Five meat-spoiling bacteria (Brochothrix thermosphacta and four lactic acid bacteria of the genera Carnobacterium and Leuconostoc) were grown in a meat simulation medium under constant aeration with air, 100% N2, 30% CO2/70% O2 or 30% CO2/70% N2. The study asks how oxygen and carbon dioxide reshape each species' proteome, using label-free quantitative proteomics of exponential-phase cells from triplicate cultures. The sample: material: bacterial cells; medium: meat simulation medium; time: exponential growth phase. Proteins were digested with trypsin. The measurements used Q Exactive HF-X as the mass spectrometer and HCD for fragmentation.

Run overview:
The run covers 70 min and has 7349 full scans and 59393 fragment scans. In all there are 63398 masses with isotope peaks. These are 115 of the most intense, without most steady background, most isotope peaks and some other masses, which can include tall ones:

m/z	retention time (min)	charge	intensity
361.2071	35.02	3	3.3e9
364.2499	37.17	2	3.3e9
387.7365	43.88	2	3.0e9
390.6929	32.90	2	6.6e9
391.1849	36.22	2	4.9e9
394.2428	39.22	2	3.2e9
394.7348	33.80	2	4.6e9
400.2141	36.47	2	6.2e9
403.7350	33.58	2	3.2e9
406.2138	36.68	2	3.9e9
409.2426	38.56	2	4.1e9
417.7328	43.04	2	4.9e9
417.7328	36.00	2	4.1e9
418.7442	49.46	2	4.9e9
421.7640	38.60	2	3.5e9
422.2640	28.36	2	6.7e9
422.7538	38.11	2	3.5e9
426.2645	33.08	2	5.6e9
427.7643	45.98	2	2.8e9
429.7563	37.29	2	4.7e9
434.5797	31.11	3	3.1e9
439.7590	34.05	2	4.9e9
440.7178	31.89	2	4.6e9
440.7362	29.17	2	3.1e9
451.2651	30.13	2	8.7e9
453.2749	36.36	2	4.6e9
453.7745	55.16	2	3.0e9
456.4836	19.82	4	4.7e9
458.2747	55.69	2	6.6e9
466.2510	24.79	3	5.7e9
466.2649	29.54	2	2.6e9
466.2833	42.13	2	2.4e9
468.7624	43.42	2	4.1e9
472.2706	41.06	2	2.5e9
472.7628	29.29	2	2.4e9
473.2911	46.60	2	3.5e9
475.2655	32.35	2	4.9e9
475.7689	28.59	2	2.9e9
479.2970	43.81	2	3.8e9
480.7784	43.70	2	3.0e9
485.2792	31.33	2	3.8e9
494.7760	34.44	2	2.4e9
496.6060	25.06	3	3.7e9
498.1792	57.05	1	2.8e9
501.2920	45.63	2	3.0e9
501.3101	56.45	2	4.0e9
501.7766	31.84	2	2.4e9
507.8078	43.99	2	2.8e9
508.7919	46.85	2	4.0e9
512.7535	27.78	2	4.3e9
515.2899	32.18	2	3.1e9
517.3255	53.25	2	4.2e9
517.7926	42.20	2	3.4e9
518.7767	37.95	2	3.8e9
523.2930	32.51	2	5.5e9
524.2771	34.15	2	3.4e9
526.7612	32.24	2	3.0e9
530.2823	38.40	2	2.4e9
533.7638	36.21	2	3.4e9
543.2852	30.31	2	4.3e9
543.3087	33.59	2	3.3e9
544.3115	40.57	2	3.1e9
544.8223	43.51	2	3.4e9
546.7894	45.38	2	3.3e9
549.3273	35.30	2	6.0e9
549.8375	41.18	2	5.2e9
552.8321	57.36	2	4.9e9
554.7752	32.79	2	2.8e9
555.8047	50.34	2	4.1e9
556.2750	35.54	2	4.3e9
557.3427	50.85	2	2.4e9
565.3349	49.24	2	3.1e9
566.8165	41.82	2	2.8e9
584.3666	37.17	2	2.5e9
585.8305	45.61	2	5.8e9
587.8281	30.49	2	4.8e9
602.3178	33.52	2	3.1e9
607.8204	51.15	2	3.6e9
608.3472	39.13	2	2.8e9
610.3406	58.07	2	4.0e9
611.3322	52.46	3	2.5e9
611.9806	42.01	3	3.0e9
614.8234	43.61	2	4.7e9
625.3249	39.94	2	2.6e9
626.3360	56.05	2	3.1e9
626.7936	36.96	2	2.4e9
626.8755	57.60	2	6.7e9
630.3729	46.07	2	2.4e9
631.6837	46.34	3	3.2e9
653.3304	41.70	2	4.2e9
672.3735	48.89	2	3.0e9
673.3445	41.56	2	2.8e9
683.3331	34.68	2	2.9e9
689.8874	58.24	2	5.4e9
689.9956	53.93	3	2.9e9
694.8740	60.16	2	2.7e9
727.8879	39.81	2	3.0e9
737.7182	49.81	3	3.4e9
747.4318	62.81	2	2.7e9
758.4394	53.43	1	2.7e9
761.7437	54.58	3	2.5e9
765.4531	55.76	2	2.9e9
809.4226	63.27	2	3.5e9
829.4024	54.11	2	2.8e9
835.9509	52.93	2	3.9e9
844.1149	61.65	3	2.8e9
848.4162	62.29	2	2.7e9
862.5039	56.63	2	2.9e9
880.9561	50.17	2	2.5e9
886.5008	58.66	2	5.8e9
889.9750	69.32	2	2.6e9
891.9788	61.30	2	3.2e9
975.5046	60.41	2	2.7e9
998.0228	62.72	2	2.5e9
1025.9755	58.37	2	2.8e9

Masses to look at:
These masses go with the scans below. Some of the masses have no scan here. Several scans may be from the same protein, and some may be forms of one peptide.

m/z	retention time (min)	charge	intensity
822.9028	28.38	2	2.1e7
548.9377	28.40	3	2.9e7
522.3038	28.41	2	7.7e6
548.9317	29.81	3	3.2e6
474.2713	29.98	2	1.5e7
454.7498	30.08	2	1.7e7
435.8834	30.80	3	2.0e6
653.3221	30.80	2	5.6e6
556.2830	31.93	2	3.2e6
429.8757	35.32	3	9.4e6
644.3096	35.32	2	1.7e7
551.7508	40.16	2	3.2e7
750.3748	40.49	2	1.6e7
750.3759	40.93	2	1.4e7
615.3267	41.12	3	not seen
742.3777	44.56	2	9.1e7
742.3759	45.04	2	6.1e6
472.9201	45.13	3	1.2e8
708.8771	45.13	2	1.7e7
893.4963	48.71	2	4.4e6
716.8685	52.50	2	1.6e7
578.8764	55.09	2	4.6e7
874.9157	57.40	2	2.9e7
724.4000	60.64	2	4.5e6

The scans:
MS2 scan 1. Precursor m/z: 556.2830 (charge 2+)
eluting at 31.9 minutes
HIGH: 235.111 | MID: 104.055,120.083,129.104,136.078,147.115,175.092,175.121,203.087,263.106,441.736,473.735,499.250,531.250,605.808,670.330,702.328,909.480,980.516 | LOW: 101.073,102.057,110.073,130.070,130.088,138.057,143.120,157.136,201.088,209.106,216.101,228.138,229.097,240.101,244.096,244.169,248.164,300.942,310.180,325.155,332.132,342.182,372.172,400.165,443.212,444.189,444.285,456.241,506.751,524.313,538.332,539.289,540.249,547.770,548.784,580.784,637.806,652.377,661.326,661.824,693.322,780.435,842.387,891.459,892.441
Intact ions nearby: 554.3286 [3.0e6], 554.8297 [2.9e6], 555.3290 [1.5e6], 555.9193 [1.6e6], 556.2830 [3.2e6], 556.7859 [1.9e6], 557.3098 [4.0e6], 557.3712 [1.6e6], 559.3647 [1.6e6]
Assigned peaks: 147.115 y_1, 310.180 y_2, 524.313 y_4, 652.377 y_5, 780.435 y_6, 909.480 y_7, 980.516 y_8, 203.087 b_2, 332.132 b_3, 129.104 y_1-H2O, 130.088 y_1-NH3, 175.092 a_2, 547.770 p-NH3++, 101.073 Imm-Q, 102.057 Imm-E, 104.055 Imm-M, 136.078 Imm-Y
Proposed sequence: MAEQQTLYK
Conf.: 0.99
Protein: Membrane protein insertase YidC (yidC, A0ABP2B8R5)

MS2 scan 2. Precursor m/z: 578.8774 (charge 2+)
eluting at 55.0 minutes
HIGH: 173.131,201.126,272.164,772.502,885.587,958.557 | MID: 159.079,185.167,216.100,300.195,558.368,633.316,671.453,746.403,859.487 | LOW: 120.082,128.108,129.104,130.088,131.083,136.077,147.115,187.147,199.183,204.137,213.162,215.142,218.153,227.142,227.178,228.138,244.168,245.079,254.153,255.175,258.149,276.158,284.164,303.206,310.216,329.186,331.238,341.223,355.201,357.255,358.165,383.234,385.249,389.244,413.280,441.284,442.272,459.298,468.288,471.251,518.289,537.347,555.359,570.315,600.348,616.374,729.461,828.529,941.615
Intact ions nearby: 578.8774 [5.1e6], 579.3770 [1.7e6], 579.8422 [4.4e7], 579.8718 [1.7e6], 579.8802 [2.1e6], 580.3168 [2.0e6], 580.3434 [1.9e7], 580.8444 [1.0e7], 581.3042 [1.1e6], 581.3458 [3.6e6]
Assigned peaks: 147.115 y_1, 218.153 y_2, 331.238 y_3, 459.298 y_4, 558.368 y_5, 671.453 y_6, 772.502 y_7, 885.587 y_8, 159.079 b_2, 272.164 b_3, 385.249 b_4, 129.104 y_1-H2O, 130.088 y_1-NH3, 201.126 y_2-NH3, 441.284 y_4-H2O, 442.272 y_4-NH3, 254.153 b_3-H2O, 468.288 b_5-H2O, 131.083 a_2, 244.168 a_3, 357.255 a_4, 185.167 internal IV-CO, 187.147 internal IT-CO, 199.183 internal II-CO, 213.162 internal IV, 215.142 internal IT, 227.178 internal II, 228.138 internal VQ, 341.223 internal IVQ
Proposed sequence: TGIITIVQIAK
Conf.: 0.99
Protein: Molecular chaperone (C122C_1273, A0A9Q3SWV6)

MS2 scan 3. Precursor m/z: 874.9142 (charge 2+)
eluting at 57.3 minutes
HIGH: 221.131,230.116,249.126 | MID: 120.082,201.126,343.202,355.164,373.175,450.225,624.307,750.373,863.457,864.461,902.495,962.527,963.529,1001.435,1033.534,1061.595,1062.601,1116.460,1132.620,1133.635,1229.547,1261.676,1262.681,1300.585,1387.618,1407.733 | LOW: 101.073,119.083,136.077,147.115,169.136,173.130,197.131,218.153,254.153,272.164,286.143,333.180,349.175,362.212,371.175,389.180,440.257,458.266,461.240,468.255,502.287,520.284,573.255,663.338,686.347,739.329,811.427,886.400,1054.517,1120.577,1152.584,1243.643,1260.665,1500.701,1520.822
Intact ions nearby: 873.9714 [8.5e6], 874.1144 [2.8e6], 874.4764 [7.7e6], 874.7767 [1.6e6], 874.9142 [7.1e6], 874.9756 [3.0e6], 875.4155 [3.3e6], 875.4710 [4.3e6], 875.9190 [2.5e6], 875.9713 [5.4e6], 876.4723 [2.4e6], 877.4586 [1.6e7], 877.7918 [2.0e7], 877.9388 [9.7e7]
Assigned peaks: 147.115 y_1, 218.153 y_2, 333.180 y_3, 461.240 y_4, 624.307 y_5, 739.329 y_6, 886.400 y_7, 1001.435 y_8, 1116.460 y_9, 1229.547 y_10, 1300.585 y_11, 1387.618 y_12, 1500.701 y_13, 249.126 b_2, 362.212 b_3, 520.284 b_5, 201.126 y_2-NH3, 221.131 a_2, 254.153 internal ISA-H2O, 272.164 internal ISA, 101.073 Imm-Q, 120.082 Imm-F, 136.077 Imm-Y
Proposed sequence: TFISALDDFDYQDAK
Conf.: 0.99
Protein: Molecular chaperone (C122C_1273, A0A9Q3SWV6)
Likely co-fragmented peptide: IGDSIEAVVISNVTSDK/2 at m/z 873.97, with 286.143 b_3, 349.175 y_3, 373.175 b_4, 450.225 y_4, 663.338 y_6, 686.347 b_7, 750.373 y_7, 863.457 y_8, 962.527 y_9, 1061.595 y_10, 1261.676 y_12

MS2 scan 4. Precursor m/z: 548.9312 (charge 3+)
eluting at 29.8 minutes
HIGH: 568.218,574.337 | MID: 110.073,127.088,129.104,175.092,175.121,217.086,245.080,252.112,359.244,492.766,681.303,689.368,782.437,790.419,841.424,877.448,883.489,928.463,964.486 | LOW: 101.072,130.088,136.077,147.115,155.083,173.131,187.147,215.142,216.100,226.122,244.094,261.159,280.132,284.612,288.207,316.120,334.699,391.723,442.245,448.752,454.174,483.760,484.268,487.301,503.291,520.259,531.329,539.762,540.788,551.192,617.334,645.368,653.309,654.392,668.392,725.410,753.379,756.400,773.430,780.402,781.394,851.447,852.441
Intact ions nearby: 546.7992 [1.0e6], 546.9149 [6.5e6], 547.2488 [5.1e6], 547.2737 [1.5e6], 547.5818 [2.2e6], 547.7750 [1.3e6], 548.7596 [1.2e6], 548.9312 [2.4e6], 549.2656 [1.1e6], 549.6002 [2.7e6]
Assigned peaks: 175.121 y_1, 288.207 y_2, 359.244 y_3, 487.301 y_4, 574.337 y_5, 689.368 y_6, 790.419 y_7, 877.448 y_8, 964.486 y_9, 252.112 b_2, 454.174 b_4, 568.218 b_5, 284.612 b_5++, 681.303 b_6, 551.192 b_5-NH3, 653.309 a_6, 216.100 internal SQ, 217.086 internal TD, 101.072 Imm-Q, 110.073 Imm-H
Proposed sequence: HNSN[+0.9840]NLSSTDSQALR
Conf.: 0.75
Runners-up: HNSNN[+0.9840]LSSTDSQALR, 0.15; HN[+0.9840]SNNLSSTDSQALR, 0.10
Same sequence; the site is what is uncertain.
Protein: Molecular chaperone (C122C_1273, A0A9Q3SWV6)

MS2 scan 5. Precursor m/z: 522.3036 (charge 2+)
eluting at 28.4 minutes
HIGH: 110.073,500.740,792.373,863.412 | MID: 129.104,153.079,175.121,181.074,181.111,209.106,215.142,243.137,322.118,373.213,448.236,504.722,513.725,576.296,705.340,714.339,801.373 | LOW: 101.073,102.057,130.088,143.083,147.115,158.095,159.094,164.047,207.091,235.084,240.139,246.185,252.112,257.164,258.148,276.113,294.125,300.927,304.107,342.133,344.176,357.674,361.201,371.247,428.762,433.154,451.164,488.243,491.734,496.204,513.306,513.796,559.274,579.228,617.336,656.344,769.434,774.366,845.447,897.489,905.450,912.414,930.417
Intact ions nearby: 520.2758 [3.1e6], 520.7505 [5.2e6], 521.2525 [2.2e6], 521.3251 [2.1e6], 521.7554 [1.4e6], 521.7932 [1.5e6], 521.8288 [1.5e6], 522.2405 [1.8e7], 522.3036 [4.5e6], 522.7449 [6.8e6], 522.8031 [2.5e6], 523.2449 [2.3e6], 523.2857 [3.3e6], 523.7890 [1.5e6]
Assigned peaks: 147.115 y_1, 656.344 b_5, 769.434 b_6, 897.489 b_7, 130.088 y_1-NH3, 258.148 y_2-NH3, 101.073 a_1
Proposed sequence: QRELELQK
Conf.: 0.85
Protein: Membrane protein insertase YidC (yidC, A0ABP2B8R5)

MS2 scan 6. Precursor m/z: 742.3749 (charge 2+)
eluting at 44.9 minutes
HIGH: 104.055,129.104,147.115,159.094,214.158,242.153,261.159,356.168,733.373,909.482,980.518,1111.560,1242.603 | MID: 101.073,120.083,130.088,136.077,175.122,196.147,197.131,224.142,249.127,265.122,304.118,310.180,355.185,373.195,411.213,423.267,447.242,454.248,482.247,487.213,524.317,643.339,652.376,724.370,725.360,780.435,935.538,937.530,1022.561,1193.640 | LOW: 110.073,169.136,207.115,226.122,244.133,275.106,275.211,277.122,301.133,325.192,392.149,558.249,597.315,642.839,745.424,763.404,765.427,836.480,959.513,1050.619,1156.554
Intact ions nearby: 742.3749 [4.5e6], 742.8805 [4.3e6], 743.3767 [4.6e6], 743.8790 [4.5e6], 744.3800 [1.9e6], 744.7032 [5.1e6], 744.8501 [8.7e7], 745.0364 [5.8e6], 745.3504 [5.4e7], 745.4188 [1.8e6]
Compared with scan 1, the neutral mass is about 372.18 Da heavier. Shared peaks include scan 1's y_1, y_2, y_4, y_5, y_6, y_7 and y_8.
Assigned peaks: 147.115 y_1, 310.180 y_2, 423.267 y_3, 524.317 y_4, 652.376 y_5, 780.435 y_6, 909.482 y_7, 980.518 y_8, 1111.560 y_9, 1242.603 y_10, 242.153 b_2, 373.195 b_3, 129.104 y_1-H2O, 130.088 y_1-NH3, 763.404 y_6-NH3, 482.247 y_8-NH3++, 224.142 b_2-H2O, 355.185 b_3-H2O, 356.168 b_3-NH3, 487.213 b_4-NH3, 558.249 b_5-NH3, 1156.554 b_10-H2O, 101.073 a_1, 214.158 a_2, 733.373 p-H2O++, 104.055 Imm-M, 136.077 Imm-Y
Proposed sequence: QLMMAEQQTLYK
Conf.: 0.99
Protein: Membrane protein insertase YidC (yidC, A0ABP2B8R5)

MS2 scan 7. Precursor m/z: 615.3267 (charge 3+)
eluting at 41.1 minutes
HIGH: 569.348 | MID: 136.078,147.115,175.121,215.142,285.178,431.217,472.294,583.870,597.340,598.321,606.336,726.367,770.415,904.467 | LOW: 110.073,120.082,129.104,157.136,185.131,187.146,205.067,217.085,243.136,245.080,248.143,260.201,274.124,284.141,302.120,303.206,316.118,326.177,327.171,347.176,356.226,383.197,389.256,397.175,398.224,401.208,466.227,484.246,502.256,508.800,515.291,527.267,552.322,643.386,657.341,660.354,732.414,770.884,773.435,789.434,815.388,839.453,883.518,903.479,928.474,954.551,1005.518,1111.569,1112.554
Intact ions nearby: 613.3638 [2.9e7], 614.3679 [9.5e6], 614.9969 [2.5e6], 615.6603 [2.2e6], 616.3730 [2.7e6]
Assigned peaks: 175.121 y_1, 472.294 y_4, 569.348 y_5, 285.178 y_5++, 732.414 y_6, 789.434 y_7, 904.467 y_8, 1005.518 y_9, 398.224 b_3, 527.267 b_4, 726.367 b_6, 839.453 b_7, 1112.554 b_10, 552.322 y_5-NH3, 187.146 internal IT-CO, 215.142 internal IT, 217.085 internal TN[+0.9840], 110.073 Imm-H, 120.082 Imm-F, 136.078 Imm-Y
Proposed sequence: FIHEAQITN[+0.9840]GYPPTVR
Conf.: 0.95
Protein: LexA repressor (lexA, A0A9Q3T0I0)

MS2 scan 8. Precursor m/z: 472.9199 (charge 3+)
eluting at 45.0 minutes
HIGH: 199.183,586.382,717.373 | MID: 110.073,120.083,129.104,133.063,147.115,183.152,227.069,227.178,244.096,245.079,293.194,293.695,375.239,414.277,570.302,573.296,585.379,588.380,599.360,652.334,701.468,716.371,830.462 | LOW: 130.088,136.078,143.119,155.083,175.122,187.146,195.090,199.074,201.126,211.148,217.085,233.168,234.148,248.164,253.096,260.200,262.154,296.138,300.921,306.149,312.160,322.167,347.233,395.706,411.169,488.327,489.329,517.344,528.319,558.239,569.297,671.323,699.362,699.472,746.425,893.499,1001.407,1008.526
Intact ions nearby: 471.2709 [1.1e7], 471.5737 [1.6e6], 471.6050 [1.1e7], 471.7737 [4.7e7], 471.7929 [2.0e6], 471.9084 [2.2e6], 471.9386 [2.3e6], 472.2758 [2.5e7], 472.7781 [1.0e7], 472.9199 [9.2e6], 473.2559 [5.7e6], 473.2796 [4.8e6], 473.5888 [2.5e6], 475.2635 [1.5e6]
Assigned peaks: 147.115 y_1, 260.200 y_2, 414.277 y_4, 528.319 y_5, 599.360 y_6, 746.425 y_7, 893.499 y_8, 1008.526 y_9, 573.296 y_10++, 652.334 y_12++, 671.323 b_6, 129.104 y_1-H2O, 130.088 y_1-NH3, 187.146 a_2, 110.073 Imm-H, 120.083 Imm-F
Proposed sequence: ITGHDFFANPGLK
Conf.: 0.99
Protein: NCS2 family nucleobase:cation symporter (C122C_1282, A0A9Q3XT73)
Likely co-fragmented peptide: DQLAAVLSK/2 at m/z 472.78, with 234.148 y_2, 244.096 b_2, 347.233 y_3, 517.344 y_5, 588.380 y_6, 701.468 y_7

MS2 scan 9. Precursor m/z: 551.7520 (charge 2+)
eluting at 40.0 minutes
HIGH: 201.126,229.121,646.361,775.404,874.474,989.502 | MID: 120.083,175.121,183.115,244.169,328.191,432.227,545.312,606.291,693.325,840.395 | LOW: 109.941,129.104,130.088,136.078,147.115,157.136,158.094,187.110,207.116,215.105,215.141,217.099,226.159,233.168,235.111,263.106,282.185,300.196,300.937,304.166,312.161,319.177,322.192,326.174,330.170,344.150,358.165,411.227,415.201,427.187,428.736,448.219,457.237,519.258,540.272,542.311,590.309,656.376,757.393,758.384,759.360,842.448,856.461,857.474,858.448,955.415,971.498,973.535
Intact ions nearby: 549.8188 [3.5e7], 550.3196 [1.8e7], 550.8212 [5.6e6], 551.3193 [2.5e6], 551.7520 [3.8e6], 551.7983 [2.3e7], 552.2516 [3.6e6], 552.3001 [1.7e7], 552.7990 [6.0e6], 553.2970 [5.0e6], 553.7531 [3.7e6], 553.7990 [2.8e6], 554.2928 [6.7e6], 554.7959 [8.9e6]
Assigned peaks: 175.121 y_1, 319.177 y_3, 448.219 y_4, 519.258 y_5, 606.291 y_6, 693.325 y_7, 840.395 y_8, 955.415 y_9, 263.106 b_2, 158.094 y_1-NH3, 235.111 a_2, 120.083 Imm-F
Proposed sequence: FDFSSAESGR
Conf.: 0.99
Protein: DUF956 family protein (C122C_1460, A0A9Q3SWX7)
Likely co-fragmented peptide: IDVETLQER/2 at m/z 551.80, with 229.121 b_2, 304.166 y_2, 328.191 b_3, 432.227 y_3, 457.237 b_4, 545.312 y_4, 646.361 y_5, 775.404 y_6, 874.474 y_7, 989.502 y_8

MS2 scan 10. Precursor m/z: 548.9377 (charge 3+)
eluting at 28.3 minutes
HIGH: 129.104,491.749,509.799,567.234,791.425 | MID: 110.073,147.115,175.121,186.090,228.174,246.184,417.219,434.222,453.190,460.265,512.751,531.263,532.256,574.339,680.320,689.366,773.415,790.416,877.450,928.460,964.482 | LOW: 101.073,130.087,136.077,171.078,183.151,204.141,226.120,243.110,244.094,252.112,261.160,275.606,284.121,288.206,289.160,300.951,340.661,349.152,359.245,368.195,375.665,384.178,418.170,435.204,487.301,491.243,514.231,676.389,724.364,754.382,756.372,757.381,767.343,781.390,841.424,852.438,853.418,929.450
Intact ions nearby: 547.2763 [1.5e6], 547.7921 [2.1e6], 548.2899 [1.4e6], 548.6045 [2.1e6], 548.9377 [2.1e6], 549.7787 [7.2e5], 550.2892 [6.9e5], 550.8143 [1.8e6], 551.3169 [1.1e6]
Assigned peaks: 175.121 y_1, 288.206 y_2, 359.245 y_3, 487.301 y_4, 574.339 y_5, 689.366 y_6, 790.416 y_7, 877.450 y_8, 964.482 y_9, 252.112 b_2, 453.190 b_4, 567.234 b_5, 284.121 b_5++, 680.320 b_6, 340.661 b_6++, 384.178 b_7++, 275.606 b_5-NH3++, 375.665 b_7-NH3++, 101.073 Imm-Q, 110.073 Imm-H, 791.425 y_7 13C
Proposed sequence: HNSNNLSSTDSQALR picked at isotope +1
Conf.: 0.99
Protein: Molecular chaperone (C122C_1273, A0A9Q3SWV6)

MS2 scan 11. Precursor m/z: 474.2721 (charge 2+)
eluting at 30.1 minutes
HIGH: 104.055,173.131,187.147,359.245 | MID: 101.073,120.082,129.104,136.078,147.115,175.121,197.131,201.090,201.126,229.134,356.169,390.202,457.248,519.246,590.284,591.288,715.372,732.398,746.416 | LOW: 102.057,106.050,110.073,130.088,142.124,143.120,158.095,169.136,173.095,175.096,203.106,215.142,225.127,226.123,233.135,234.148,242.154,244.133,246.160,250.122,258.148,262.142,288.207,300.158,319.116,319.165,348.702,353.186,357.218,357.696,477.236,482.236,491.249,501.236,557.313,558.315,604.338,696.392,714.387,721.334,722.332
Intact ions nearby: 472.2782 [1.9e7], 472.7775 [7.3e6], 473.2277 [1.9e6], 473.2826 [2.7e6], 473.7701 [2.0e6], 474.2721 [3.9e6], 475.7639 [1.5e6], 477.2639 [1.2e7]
Assigned peaks: 147.115 y_1, 234.148 y_2, 491.249 y_4, 604.338 y_5, 732.398 y_6, 215.142 b_2, 129.104 y_1-H2O, 130.088 y_1-NH3, 714.387 y_6-H2O, 715.372 y_6-NH3, 357.696 y_6-H2O++, 197.131 b_2-H2O, 187.147 a_2, 101.073 Imm-Q, 102.057 Imm-E
Proposed sequence: TIQIQESK picked at isotope +1
Conf.: 0.99
Protein: LexA repressor (lexA, A0A9Q3T0I0)

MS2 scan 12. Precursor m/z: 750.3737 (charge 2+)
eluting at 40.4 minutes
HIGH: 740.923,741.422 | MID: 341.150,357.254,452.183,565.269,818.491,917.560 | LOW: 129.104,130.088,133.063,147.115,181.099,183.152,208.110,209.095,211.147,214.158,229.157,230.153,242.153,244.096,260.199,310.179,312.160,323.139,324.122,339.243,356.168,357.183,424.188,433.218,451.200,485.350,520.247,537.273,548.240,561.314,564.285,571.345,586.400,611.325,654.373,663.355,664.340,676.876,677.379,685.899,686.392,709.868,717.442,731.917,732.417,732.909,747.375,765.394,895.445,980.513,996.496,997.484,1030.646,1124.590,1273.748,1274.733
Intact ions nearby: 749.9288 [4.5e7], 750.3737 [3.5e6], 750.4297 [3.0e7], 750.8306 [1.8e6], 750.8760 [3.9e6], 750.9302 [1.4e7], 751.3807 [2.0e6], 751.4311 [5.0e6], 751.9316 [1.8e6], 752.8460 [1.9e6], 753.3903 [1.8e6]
Relative to scan 6, this peptide measures about 16.00 Da heavier. Recurring here: that scan's b_2, y_1, y_2 and y_8.
Assigned peaks: 147.115 y_1, 310.179 y_2, 980.513 y_8, 564.285 y_9++, 242.153 b_2, 129.104 y_1-H2O, 130.088 y_1-NH3, 356.168 b_3-NH3, 214.158 a_2
Proposed sequence: QLMM[+15.9949]AEQQTLYK
Conf.: 0.90
Protein: Membrane protein insertase YidC (yidC, A0ABP2B8R5)
Likely co-fragmented peptide: QPDQIVTMTKPLK/2 at m/z 749.93, with 260.199 y_2, 341.150 b_3, 357.254 y_3, 485.350 y_4, 586.400 y_5, 717.442 y_6, 818.491 y_7, 917.560 y_8, 1030.646 y_9

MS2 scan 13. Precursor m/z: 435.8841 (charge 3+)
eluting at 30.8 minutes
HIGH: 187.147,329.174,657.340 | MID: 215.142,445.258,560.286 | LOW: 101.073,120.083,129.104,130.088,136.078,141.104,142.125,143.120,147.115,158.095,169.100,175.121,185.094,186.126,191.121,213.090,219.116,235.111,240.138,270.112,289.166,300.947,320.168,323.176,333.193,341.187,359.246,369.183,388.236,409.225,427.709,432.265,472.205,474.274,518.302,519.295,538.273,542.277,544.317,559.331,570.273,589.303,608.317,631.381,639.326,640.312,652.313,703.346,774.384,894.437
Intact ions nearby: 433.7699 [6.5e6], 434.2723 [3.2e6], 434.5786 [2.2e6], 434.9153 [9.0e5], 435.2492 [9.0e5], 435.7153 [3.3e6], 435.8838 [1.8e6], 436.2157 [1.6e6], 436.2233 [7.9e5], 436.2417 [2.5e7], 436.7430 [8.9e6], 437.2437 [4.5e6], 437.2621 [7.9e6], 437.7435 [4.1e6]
Assigned peaks: 175.121 y_1, 333.193 y_3, 432.265 y_4, 519.295 y_5, 158.095 y_1-NH3, 589.303 y_6-NH3, 703.346 y_7-H2O, 136.078 Imm-Y
Proposed sequence: GHYNIDSSVASR
Conf.: 0.90
Protein: Molecular chaperone (C122C_1273, A0A9Q3SWV6)

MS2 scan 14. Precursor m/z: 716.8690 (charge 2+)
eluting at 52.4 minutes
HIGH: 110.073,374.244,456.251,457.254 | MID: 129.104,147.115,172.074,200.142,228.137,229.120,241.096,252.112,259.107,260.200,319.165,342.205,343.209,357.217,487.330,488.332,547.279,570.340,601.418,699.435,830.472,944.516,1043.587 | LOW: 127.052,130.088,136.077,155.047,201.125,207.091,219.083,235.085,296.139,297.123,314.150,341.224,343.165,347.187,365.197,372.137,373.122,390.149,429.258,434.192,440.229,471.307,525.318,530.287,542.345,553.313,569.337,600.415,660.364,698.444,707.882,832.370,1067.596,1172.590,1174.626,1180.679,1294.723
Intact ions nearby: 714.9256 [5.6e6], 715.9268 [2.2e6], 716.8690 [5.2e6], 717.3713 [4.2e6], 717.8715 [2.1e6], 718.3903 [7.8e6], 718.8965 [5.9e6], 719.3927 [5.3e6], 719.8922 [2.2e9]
Assigned peaks: 147.115 y_1, 319.165 y_3, 434.192 y_4, 547.279 y_5, 660.364 y_6, 830.472 y_8, 944.516 y_9, 1043.587 y_10, 1174.626 y_11, 172.074 b_2, 259.107 b_3, 390.149 b_4, 129.104 y_1-H2O, 130.088 y_1-NH3, 155.047 b_2-NH3, 241.096 b_3-H2O, 372.137 b_4-H2O, 373.122 b_4-NH3, 342.205 internal ILD
Proposed sequence: GNSMVNIGILDGDK
Conf.: 0.99
Protein: LexA repressor (lexA, A0A9Q3T0I0)

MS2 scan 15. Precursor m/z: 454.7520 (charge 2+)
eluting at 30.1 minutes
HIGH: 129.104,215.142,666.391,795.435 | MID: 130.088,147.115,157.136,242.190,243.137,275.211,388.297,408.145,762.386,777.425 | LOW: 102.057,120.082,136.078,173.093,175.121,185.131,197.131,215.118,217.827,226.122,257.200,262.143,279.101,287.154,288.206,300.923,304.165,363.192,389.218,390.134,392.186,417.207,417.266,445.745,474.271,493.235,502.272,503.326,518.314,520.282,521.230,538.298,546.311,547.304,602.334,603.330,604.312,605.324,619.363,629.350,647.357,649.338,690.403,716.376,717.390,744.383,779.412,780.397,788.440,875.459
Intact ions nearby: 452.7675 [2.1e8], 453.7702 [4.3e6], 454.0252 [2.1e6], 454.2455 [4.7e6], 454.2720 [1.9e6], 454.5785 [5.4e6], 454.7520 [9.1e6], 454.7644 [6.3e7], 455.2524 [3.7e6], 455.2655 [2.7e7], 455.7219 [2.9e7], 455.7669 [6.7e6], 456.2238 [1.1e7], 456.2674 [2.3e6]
Assigned peaks: 147.115 y_1, 262.143 y_2, 363.192 y_3, 605.324 y_5, 417.266 b_3, 546.311 b_4, 647.357 b_5, 762.386 b_6, 129.104 y_1-H2O, 130.088 y_1-NH3, 287.154 b_2-NH3, 629.350 b_5-H2O, 744.383 b_6-H2O, 518.314 a_4, 619.363 a_5, 445.745 p-H2O++, 102.057 Imm-E, 120.082 Imm-F
Proposed sequence: FRIETDK
Conf.: 0.99
Protein: DUF956 family protein (C122C_1460, A0A9Q3SWX7)

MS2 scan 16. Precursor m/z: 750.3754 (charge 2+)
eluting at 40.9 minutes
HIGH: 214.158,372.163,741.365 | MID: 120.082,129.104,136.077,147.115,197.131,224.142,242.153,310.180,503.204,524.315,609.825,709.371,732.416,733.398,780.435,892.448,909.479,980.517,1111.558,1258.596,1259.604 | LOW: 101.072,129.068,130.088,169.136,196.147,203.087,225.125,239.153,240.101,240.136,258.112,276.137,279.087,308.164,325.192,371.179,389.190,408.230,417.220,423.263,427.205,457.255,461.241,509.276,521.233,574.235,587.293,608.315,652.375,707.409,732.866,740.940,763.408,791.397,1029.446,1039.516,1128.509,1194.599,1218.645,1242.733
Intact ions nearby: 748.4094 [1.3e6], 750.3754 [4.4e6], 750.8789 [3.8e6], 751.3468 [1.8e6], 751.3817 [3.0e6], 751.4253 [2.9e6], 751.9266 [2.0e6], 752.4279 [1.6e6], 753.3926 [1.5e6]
The same precursor as scan 12 and at about the same time. A modification may sit on another residue here, which would move the fragments between the two sites. Shared peaks include that scan's b_2, y_1, y_2 and y_8.
Assigned peaks: 147.115 y_1, 310.180 y_2, 423.263 y_3, 524.315 y_4, 652.375 y_5, 780.435 y_6, 909.479 y_7, 980.517 y_8, 1111.558 y_9, 1258.596 y_10, 242.153 b_2, 389.190 b_3, 129.104 y_1-H2O, 130.088 y_1-NH3, 763.408 y_6-NH3, 892.448 y_7-NH3, 1194.599 y_10-CH4SO, 224.142 b_2-H2O, 225.125 b_2-NH3, 325.192 b_3-CH4SO, 371.179 b_3-H2O, 372.163 b_3-NH3, 503.204 b_4-NH3, 101.072 a_1, 214.158 a_2, 741.365 p-H2O++, 203.087 internal MA, 240.101 internal EQ-H2O, 258.112 internal EQ, 279.087 internal M[+15.9949]M, 136.077 Imm-Y, 1259.604 y_10 13C
Proposed sequence: QLM[+15.9949]MAEQQTLYK
Conf.: 0.99
Protein: Membrane protein insertase YidC (yidC, A0ABP2B8R5)

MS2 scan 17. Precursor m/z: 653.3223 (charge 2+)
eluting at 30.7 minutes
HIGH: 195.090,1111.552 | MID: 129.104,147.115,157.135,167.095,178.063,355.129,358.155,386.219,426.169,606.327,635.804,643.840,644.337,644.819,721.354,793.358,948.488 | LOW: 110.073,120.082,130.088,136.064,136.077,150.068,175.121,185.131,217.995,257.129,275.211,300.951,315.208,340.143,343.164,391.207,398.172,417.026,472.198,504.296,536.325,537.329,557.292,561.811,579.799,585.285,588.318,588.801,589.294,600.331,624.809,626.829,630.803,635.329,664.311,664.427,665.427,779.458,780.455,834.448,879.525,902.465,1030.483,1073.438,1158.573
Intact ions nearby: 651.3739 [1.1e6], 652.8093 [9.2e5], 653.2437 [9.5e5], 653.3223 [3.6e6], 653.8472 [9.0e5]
Assigned peaks: 175.121 y_1, 606.327 y_6, 721.354 y_7, 834.448 y_8, 948.488 y_9, 1111.552 y_10, 624.809 y_11++, 195.090 b_2, 358.155 b_3, 472.198 b_4, 585.285 b_5, 588.318 y_6-H2O, 340.143 b_3-H2O, 167.095 a_2, 557.292 a_5, 343.164 internal NID, 110.073 Imm-H, 136.077 Imm-Y
Proposed sequence: GHYNIDSSVASR
Conf.: 0.99
Protein: Molecular chaperone (C122C_1273, A0A9Q3SWV6)

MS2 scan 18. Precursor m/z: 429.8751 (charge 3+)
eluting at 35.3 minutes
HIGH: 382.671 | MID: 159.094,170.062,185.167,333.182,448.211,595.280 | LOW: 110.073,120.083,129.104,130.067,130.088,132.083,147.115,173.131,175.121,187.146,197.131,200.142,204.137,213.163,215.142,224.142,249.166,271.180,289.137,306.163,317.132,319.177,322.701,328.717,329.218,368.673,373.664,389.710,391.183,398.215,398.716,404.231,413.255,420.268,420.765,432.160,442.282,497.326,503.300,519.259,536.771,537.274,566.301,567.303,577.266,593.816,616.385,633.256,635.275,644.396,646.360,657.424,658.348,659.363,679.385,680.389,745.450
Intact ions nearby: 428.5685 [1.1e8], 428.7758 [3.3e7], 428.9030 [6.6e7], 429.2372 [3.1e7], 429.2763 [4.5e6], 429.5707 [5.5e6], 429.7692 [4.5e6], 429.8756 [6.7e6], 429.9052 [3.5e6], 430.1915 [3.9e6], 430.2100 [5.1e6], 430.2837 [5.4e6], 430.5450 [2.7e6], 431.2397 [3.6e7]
Against scan 9, the neutral mass is about 185.11 Da heavier. Shared peaks include scan 9's y_1, y_3 and y_5.
Assigned peaks: 175.121 y_1, 319.177 y_3, 519.259 y_5, 120.083 Imm-F
Proposed sequence: GKFDFSSAESGR
Conf.: 0.90
Protein: DUF956 family protein (C122C_1460, A0A9Q3SWX7)

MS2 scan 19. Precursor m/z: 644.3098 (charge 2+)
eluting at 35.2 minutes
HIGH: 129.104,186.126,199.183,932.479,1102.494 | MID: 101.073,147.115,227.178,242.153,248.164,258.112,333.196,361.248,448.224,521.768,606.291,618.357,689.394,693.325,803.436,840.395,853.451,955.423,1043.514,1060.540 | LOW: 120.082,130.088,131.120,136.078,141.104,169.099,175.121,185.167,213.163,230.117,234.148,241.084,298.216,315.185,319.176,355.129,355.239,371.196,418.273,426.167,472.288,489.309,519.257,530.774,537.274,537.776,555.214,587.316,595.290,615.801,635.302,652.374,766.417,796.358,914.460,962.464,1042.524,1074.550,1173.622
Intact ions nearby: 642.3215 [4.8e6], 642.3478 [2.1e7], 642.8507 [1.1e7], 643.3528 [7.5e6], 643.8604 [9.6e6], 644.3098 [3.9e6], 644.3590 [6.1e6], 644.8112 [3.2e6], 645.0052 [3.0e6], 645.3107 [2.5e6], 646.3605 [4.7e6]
Same neutral mass as scan 18, at another charge and at about the same time. Shared peaks include that scan's y_1, y_3 and y_5.
Assigned peaks: 175.121 y_1, 319.176 y_3, 519.257 y_5, 606.291 y_6, 693.325 y_7, 955.423 y_9, 1102.494 y_10, 615.801 y_11++, 186.126 b_2, 333.196 b_3, 448.224 b_4, 595.290 b_5, 840.395 b_8, 169.099 b_2-NH3, 315.185 b_3-H2O, 635.302 p-H2O++, 120.082 Imm-F
Proposed sequence: GKFDFSSAESGR
Conf.: 0.99
Protein: DUF956 family protein (C122C_1460, A0A9Q3SWX7)
Likely co-fragmented peptide: ILQENAEQITK/2 at m/z 643.86, with 147.115 y_1, 227.178 b_2, 248.164 y_2, 355.239 b_3, 361.248 y_3, 489.309 y_4, 618.357 y_5, 689.394 y_6, 803.436 y_7, 932.479 y_8, 1060.540 y_9, 1173.622 y_10

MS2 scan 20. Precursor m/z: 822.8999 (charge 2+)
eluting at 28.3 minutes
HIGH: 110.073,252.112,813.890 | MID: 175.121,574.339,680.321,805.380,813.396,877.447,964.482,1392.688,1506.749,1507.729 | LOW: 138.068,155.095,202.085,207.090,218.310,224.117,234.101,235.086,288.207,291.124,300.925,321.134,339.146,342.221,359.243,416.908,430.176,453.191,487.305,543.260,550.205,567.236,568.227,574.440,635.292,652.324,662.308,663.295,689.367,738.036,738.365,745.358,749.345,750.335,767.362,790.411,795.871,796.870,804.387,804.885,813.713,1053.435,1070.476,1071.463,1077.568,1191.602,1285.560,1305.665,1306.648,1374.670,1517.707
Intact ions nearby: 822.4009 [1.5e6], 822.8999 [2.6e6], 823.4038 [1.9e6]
Assigned peaks: 175.121 y_1, 288.207 y_2, 359.243 y_3, 487.305 y_4, 574.339 y_5, 689.367 y_6, 790.411 y_7, 877.447 y_8, 964.482 y_9, 1077.568 y_10, 1191.602 y_11, 1305.665 y_12, 1392.688 y_13, 252.112 b_2, 339.146 b_3, 453.191 b_4, 567.236 b_5, 680.321 b_6, 1285.560 b_12, 342.221 y_3-NH3, 1374.670 y_13-H2O, 745.358 y_14-NH3++, 234.101 b_2-H2O, 235.086 b_2-NH3, 321.134 b_3-H2O, 550.205 b_5-NH3, 662.308 b_6-H2O, 663.295 b_6-NH3, 749.345 b_7-H2O, 1053.435 b_10-NH3, 224.117 a_2, 652.324 a_6, 813.396 p-H2O++, 813.890 p-NH3++, 202.085 internal NS, 430.176 internal NSNN, 110.073 Imm-H
Proposed sequence: HNSNNLSSTDSQALR picked at isotope +1
Conf.: 0.99
Protein: Molecular chaperone (C122C_1273, A0A9Q3SWV6)

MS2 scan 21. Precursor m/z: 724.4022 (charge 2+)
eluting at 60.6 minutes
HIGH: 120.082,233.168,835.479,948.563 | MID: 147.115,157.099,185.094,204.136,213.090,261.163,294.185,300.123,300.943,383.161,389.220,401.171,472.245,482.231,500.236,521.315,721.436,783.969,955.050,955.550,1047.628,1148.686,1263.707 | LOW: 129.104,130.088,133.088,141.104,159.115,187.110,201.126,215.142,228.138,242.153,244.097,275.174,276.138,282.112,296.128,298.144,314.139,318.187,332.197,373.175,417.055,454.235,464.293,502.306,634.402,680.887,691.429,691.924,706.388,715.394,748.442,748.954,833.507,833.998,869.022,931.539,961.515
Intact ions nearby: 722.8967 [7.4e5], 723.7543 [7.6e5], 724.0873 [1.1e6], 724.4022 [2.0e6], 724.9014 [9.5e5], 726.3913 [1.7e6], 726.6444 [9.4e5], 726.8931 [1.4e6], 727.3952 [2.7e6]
Assigned peaks: 147.115 y_1, 294.185 y_2, 464.293 y_4, 521.315 y_5, 634.402 y_6, 721.436 y_7, 835.479 y_8, 948.563 y_9, 1047.628 y_10, 1148.686 y_11, 1263.707 y_12, 680.887 y_13++, 185.094 b_2, 300.123 b_3, 401.171 b_4, 500.236 b_5, 129.104 y_1-H2O, 130.088 y_1-NH3, 931.539 y_9-NH3, 282.112 b_3-H2O, 383.161 b_4-H2O, 482.231 b_5-H2O, 157.099 a_2, 373.175 a_4, 472.245 a_5, 715.394 p-H2O++, 201.126 internal TV, 213.090 internal PD, 228.138 internal LN, 233.168 internal IF-CO, 261.163 internal IF, 296.128 internal PDT-H2O, 314.139 internal PDT, 318.187 internal GIF, 120.082 Imm-F
Proposed sequence: SPDTVLNSIGGIFK
Conf.: 0.99
Protein: Uncharacterized protein (KIJ12_01800, A0A9Q3SVX1)

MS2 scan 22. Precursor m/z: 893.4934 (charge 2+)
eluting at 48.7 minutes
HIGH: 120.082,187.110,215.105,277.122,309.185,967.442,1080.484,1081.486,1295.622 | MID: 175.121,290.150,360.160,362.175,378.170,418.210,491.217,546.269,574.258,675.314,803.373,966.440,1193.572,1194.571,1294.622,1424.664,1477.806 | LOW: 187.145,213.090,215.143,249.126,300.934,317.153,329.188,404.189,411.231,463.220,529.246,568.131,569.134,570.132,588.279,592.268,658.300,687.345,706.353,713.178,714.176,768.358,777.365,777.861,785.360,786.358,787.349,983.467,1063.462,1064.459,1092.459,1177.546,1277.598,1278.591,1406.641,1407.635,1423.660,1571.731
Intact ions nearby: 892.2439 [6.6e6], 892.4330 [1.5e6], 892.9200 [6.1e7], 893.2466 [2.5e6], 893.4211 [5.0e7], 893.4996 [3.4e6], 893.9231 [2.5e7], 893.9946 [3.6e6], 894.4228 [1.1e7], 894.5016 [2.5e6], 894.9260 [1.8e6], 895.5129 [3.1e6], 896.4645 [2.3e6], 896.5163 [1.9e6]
Assigned peaks: -
Proposed sequence: unassigned

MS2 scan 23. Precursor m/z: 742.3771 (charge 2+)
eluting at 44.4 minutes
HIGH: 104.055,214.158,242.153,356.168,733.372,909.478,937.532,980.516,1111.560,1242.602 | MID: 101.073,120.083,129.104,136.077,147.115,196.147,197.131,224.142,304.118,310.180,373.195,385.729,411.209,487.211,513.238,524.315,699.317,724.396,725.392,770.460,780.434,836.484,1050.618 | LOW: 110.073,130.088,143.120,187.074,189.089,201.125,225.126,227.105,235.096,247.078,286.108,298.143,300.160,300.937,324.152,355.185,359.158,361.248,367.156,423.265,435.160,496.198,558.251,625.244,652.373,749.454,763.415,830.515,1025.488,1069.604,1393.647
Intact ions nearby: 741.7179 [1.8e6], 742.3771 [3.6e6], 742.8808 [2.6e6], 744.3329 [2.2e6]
The same precursor as scan 6 and at about the same time. Recurring here: scan 6's y_3, y_4, y_5, y_6, y_7, y_8, y_9 and y_10.
Assigned peaks: 147.115 y_1, 310.180 y_2, 423.265 y_3, 524.315 y_4, 652.373 y_5, 780.434 y_6, 909.478 y_7, 980.516 y_8, 1111.560 y_9, 1242.602 y_10, 242.153 b_2, 373.195 b_3, 129.104 y_1-H2O, 130.088 y_1-NH3, 763.415 y_6-NH3, 224.142 b_2-H2O, 225.126 b_2-NH3, 355.185 b_3-H2O, 356.168 b_3-NH3, 487.211 b_4-NH3, 558.251 b_5-NH3, 101.073 a_1, 214.158 a_2, 733.372 p-H2O++, 104.055 Imm-M, 136.077 Imm-Y
Proposed sequence: QLMMAEQQTLYK
Conf.: 0.99
Protein: Membrane protein insertase YidC (yidC, A0ABP2B8R5)

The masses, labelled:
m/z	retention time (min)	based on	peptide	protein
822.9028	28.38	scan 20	HNSNNLSSTDSQALR picked at isotope +1	Molecular chaperone (A0A9Q3SWV6)
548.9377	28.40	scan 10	HNSNNLSSTDSQALR picked at isotope +1	Molecular chaperone (A0A9Q3SWV6)
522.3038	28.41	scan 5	QRELELQK	yidC
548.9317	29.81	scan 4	HNSN[+0.9840]NLSSTDSQALR (site uncertain)	Molecular chaperone (A0A9Q3SWV6)
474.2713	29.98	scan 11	TIQIQESK picked at isotope +1	lexA
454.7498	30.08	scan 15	FRIETDK	DUF956 family protein (A0A9Q3SWX7)
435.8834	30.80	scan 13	GHYNIDSSVASR	Molecular chaperone (A0A9Q3SWV6)
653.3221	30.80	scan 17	GHYNIDSSVASR	Molecular chaperone (A0A9Q3SWV6)
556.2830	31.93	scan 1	MAEQQTLYK	yidC
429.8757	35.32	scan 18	GKFDFSSAESGR	DUF956 family protein (A0A9Q3SWX7)
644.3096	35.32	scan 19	GKFDFSSAESGR	DUF956 family protein (A0A9Q3SWX7)
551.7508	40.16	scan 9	FDFSSAESGR	DUF956 family protein (A0A9Q3SWX7)
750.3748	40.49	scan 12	QLMM[+15.9949]AEQQTLYK	yidC
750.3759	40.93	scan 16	QLM[+15.9949]MAEQQTLYK	yidC
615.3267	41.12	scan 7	FIHEAQITN[+0.9840]GYPPTVR	lexA
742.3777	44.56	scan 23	QLMMAEQQTLYK	yidC
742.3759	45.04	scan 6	QLMMAEQQTLYK	yidC
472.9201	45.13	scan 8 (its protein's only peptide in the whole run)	ITGHDFFANPGLK	NCS2 family nucleobase:cation symporter (A0A9Q3XT73) (rests on one peptide)
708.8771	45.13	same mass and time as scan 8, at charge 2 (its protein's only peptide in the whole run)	ITGHDFFANPGLK	NCS2 family nucleobase:cation symporter (A0A9Q3XT73) (rests on one peptide)
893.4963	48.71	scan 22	unknown	-
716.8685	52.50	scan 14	GNSMVNIGILDGDK	lexA
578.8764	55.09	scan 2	TGIITIVQIAK	Molecular chaperone (A0A9Q3SWV6)
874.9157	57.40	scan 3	TFISALDDFDYQDAK	Molecular chaperone (A0A9Q3SWV6)
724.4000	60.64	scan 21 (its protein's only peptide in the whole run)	SPDTVLNSIGGIFK	Uncharacterized protein (A0A9Q3SVX1) (rests on one peptide)

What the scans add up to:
- Scans 1, 5, 6, 12, 16 and 23: 3 peptides of Membrane protein insertase YidC (yidC, A0ABP2B8R5). These scans cover residues 117-128 and 255-262 of its 279 residues.
- Scans 2, 3, 4, 10, 13, 17 and 20: 4 peptides of Molecular chaperone (C122C_1273, A0A9Q3SWV6). These scans cover residues 50-64, 79-93, 100-110 and 112-123 of its 172 residues.
- Scans 7, 11 and 14: 3 peptides of LexA repressor (lexA, A0A9Q3T0I0). These scans cover residues 2-9, 16-31 and 132-145 of its 213 residues.
- Scans 9, 15, 18 and 19: 3 peptides of DUF956 family protein (C122C_1460, A0A9Q3SWX7). These scans cover residues 71-89 of its 125 residues.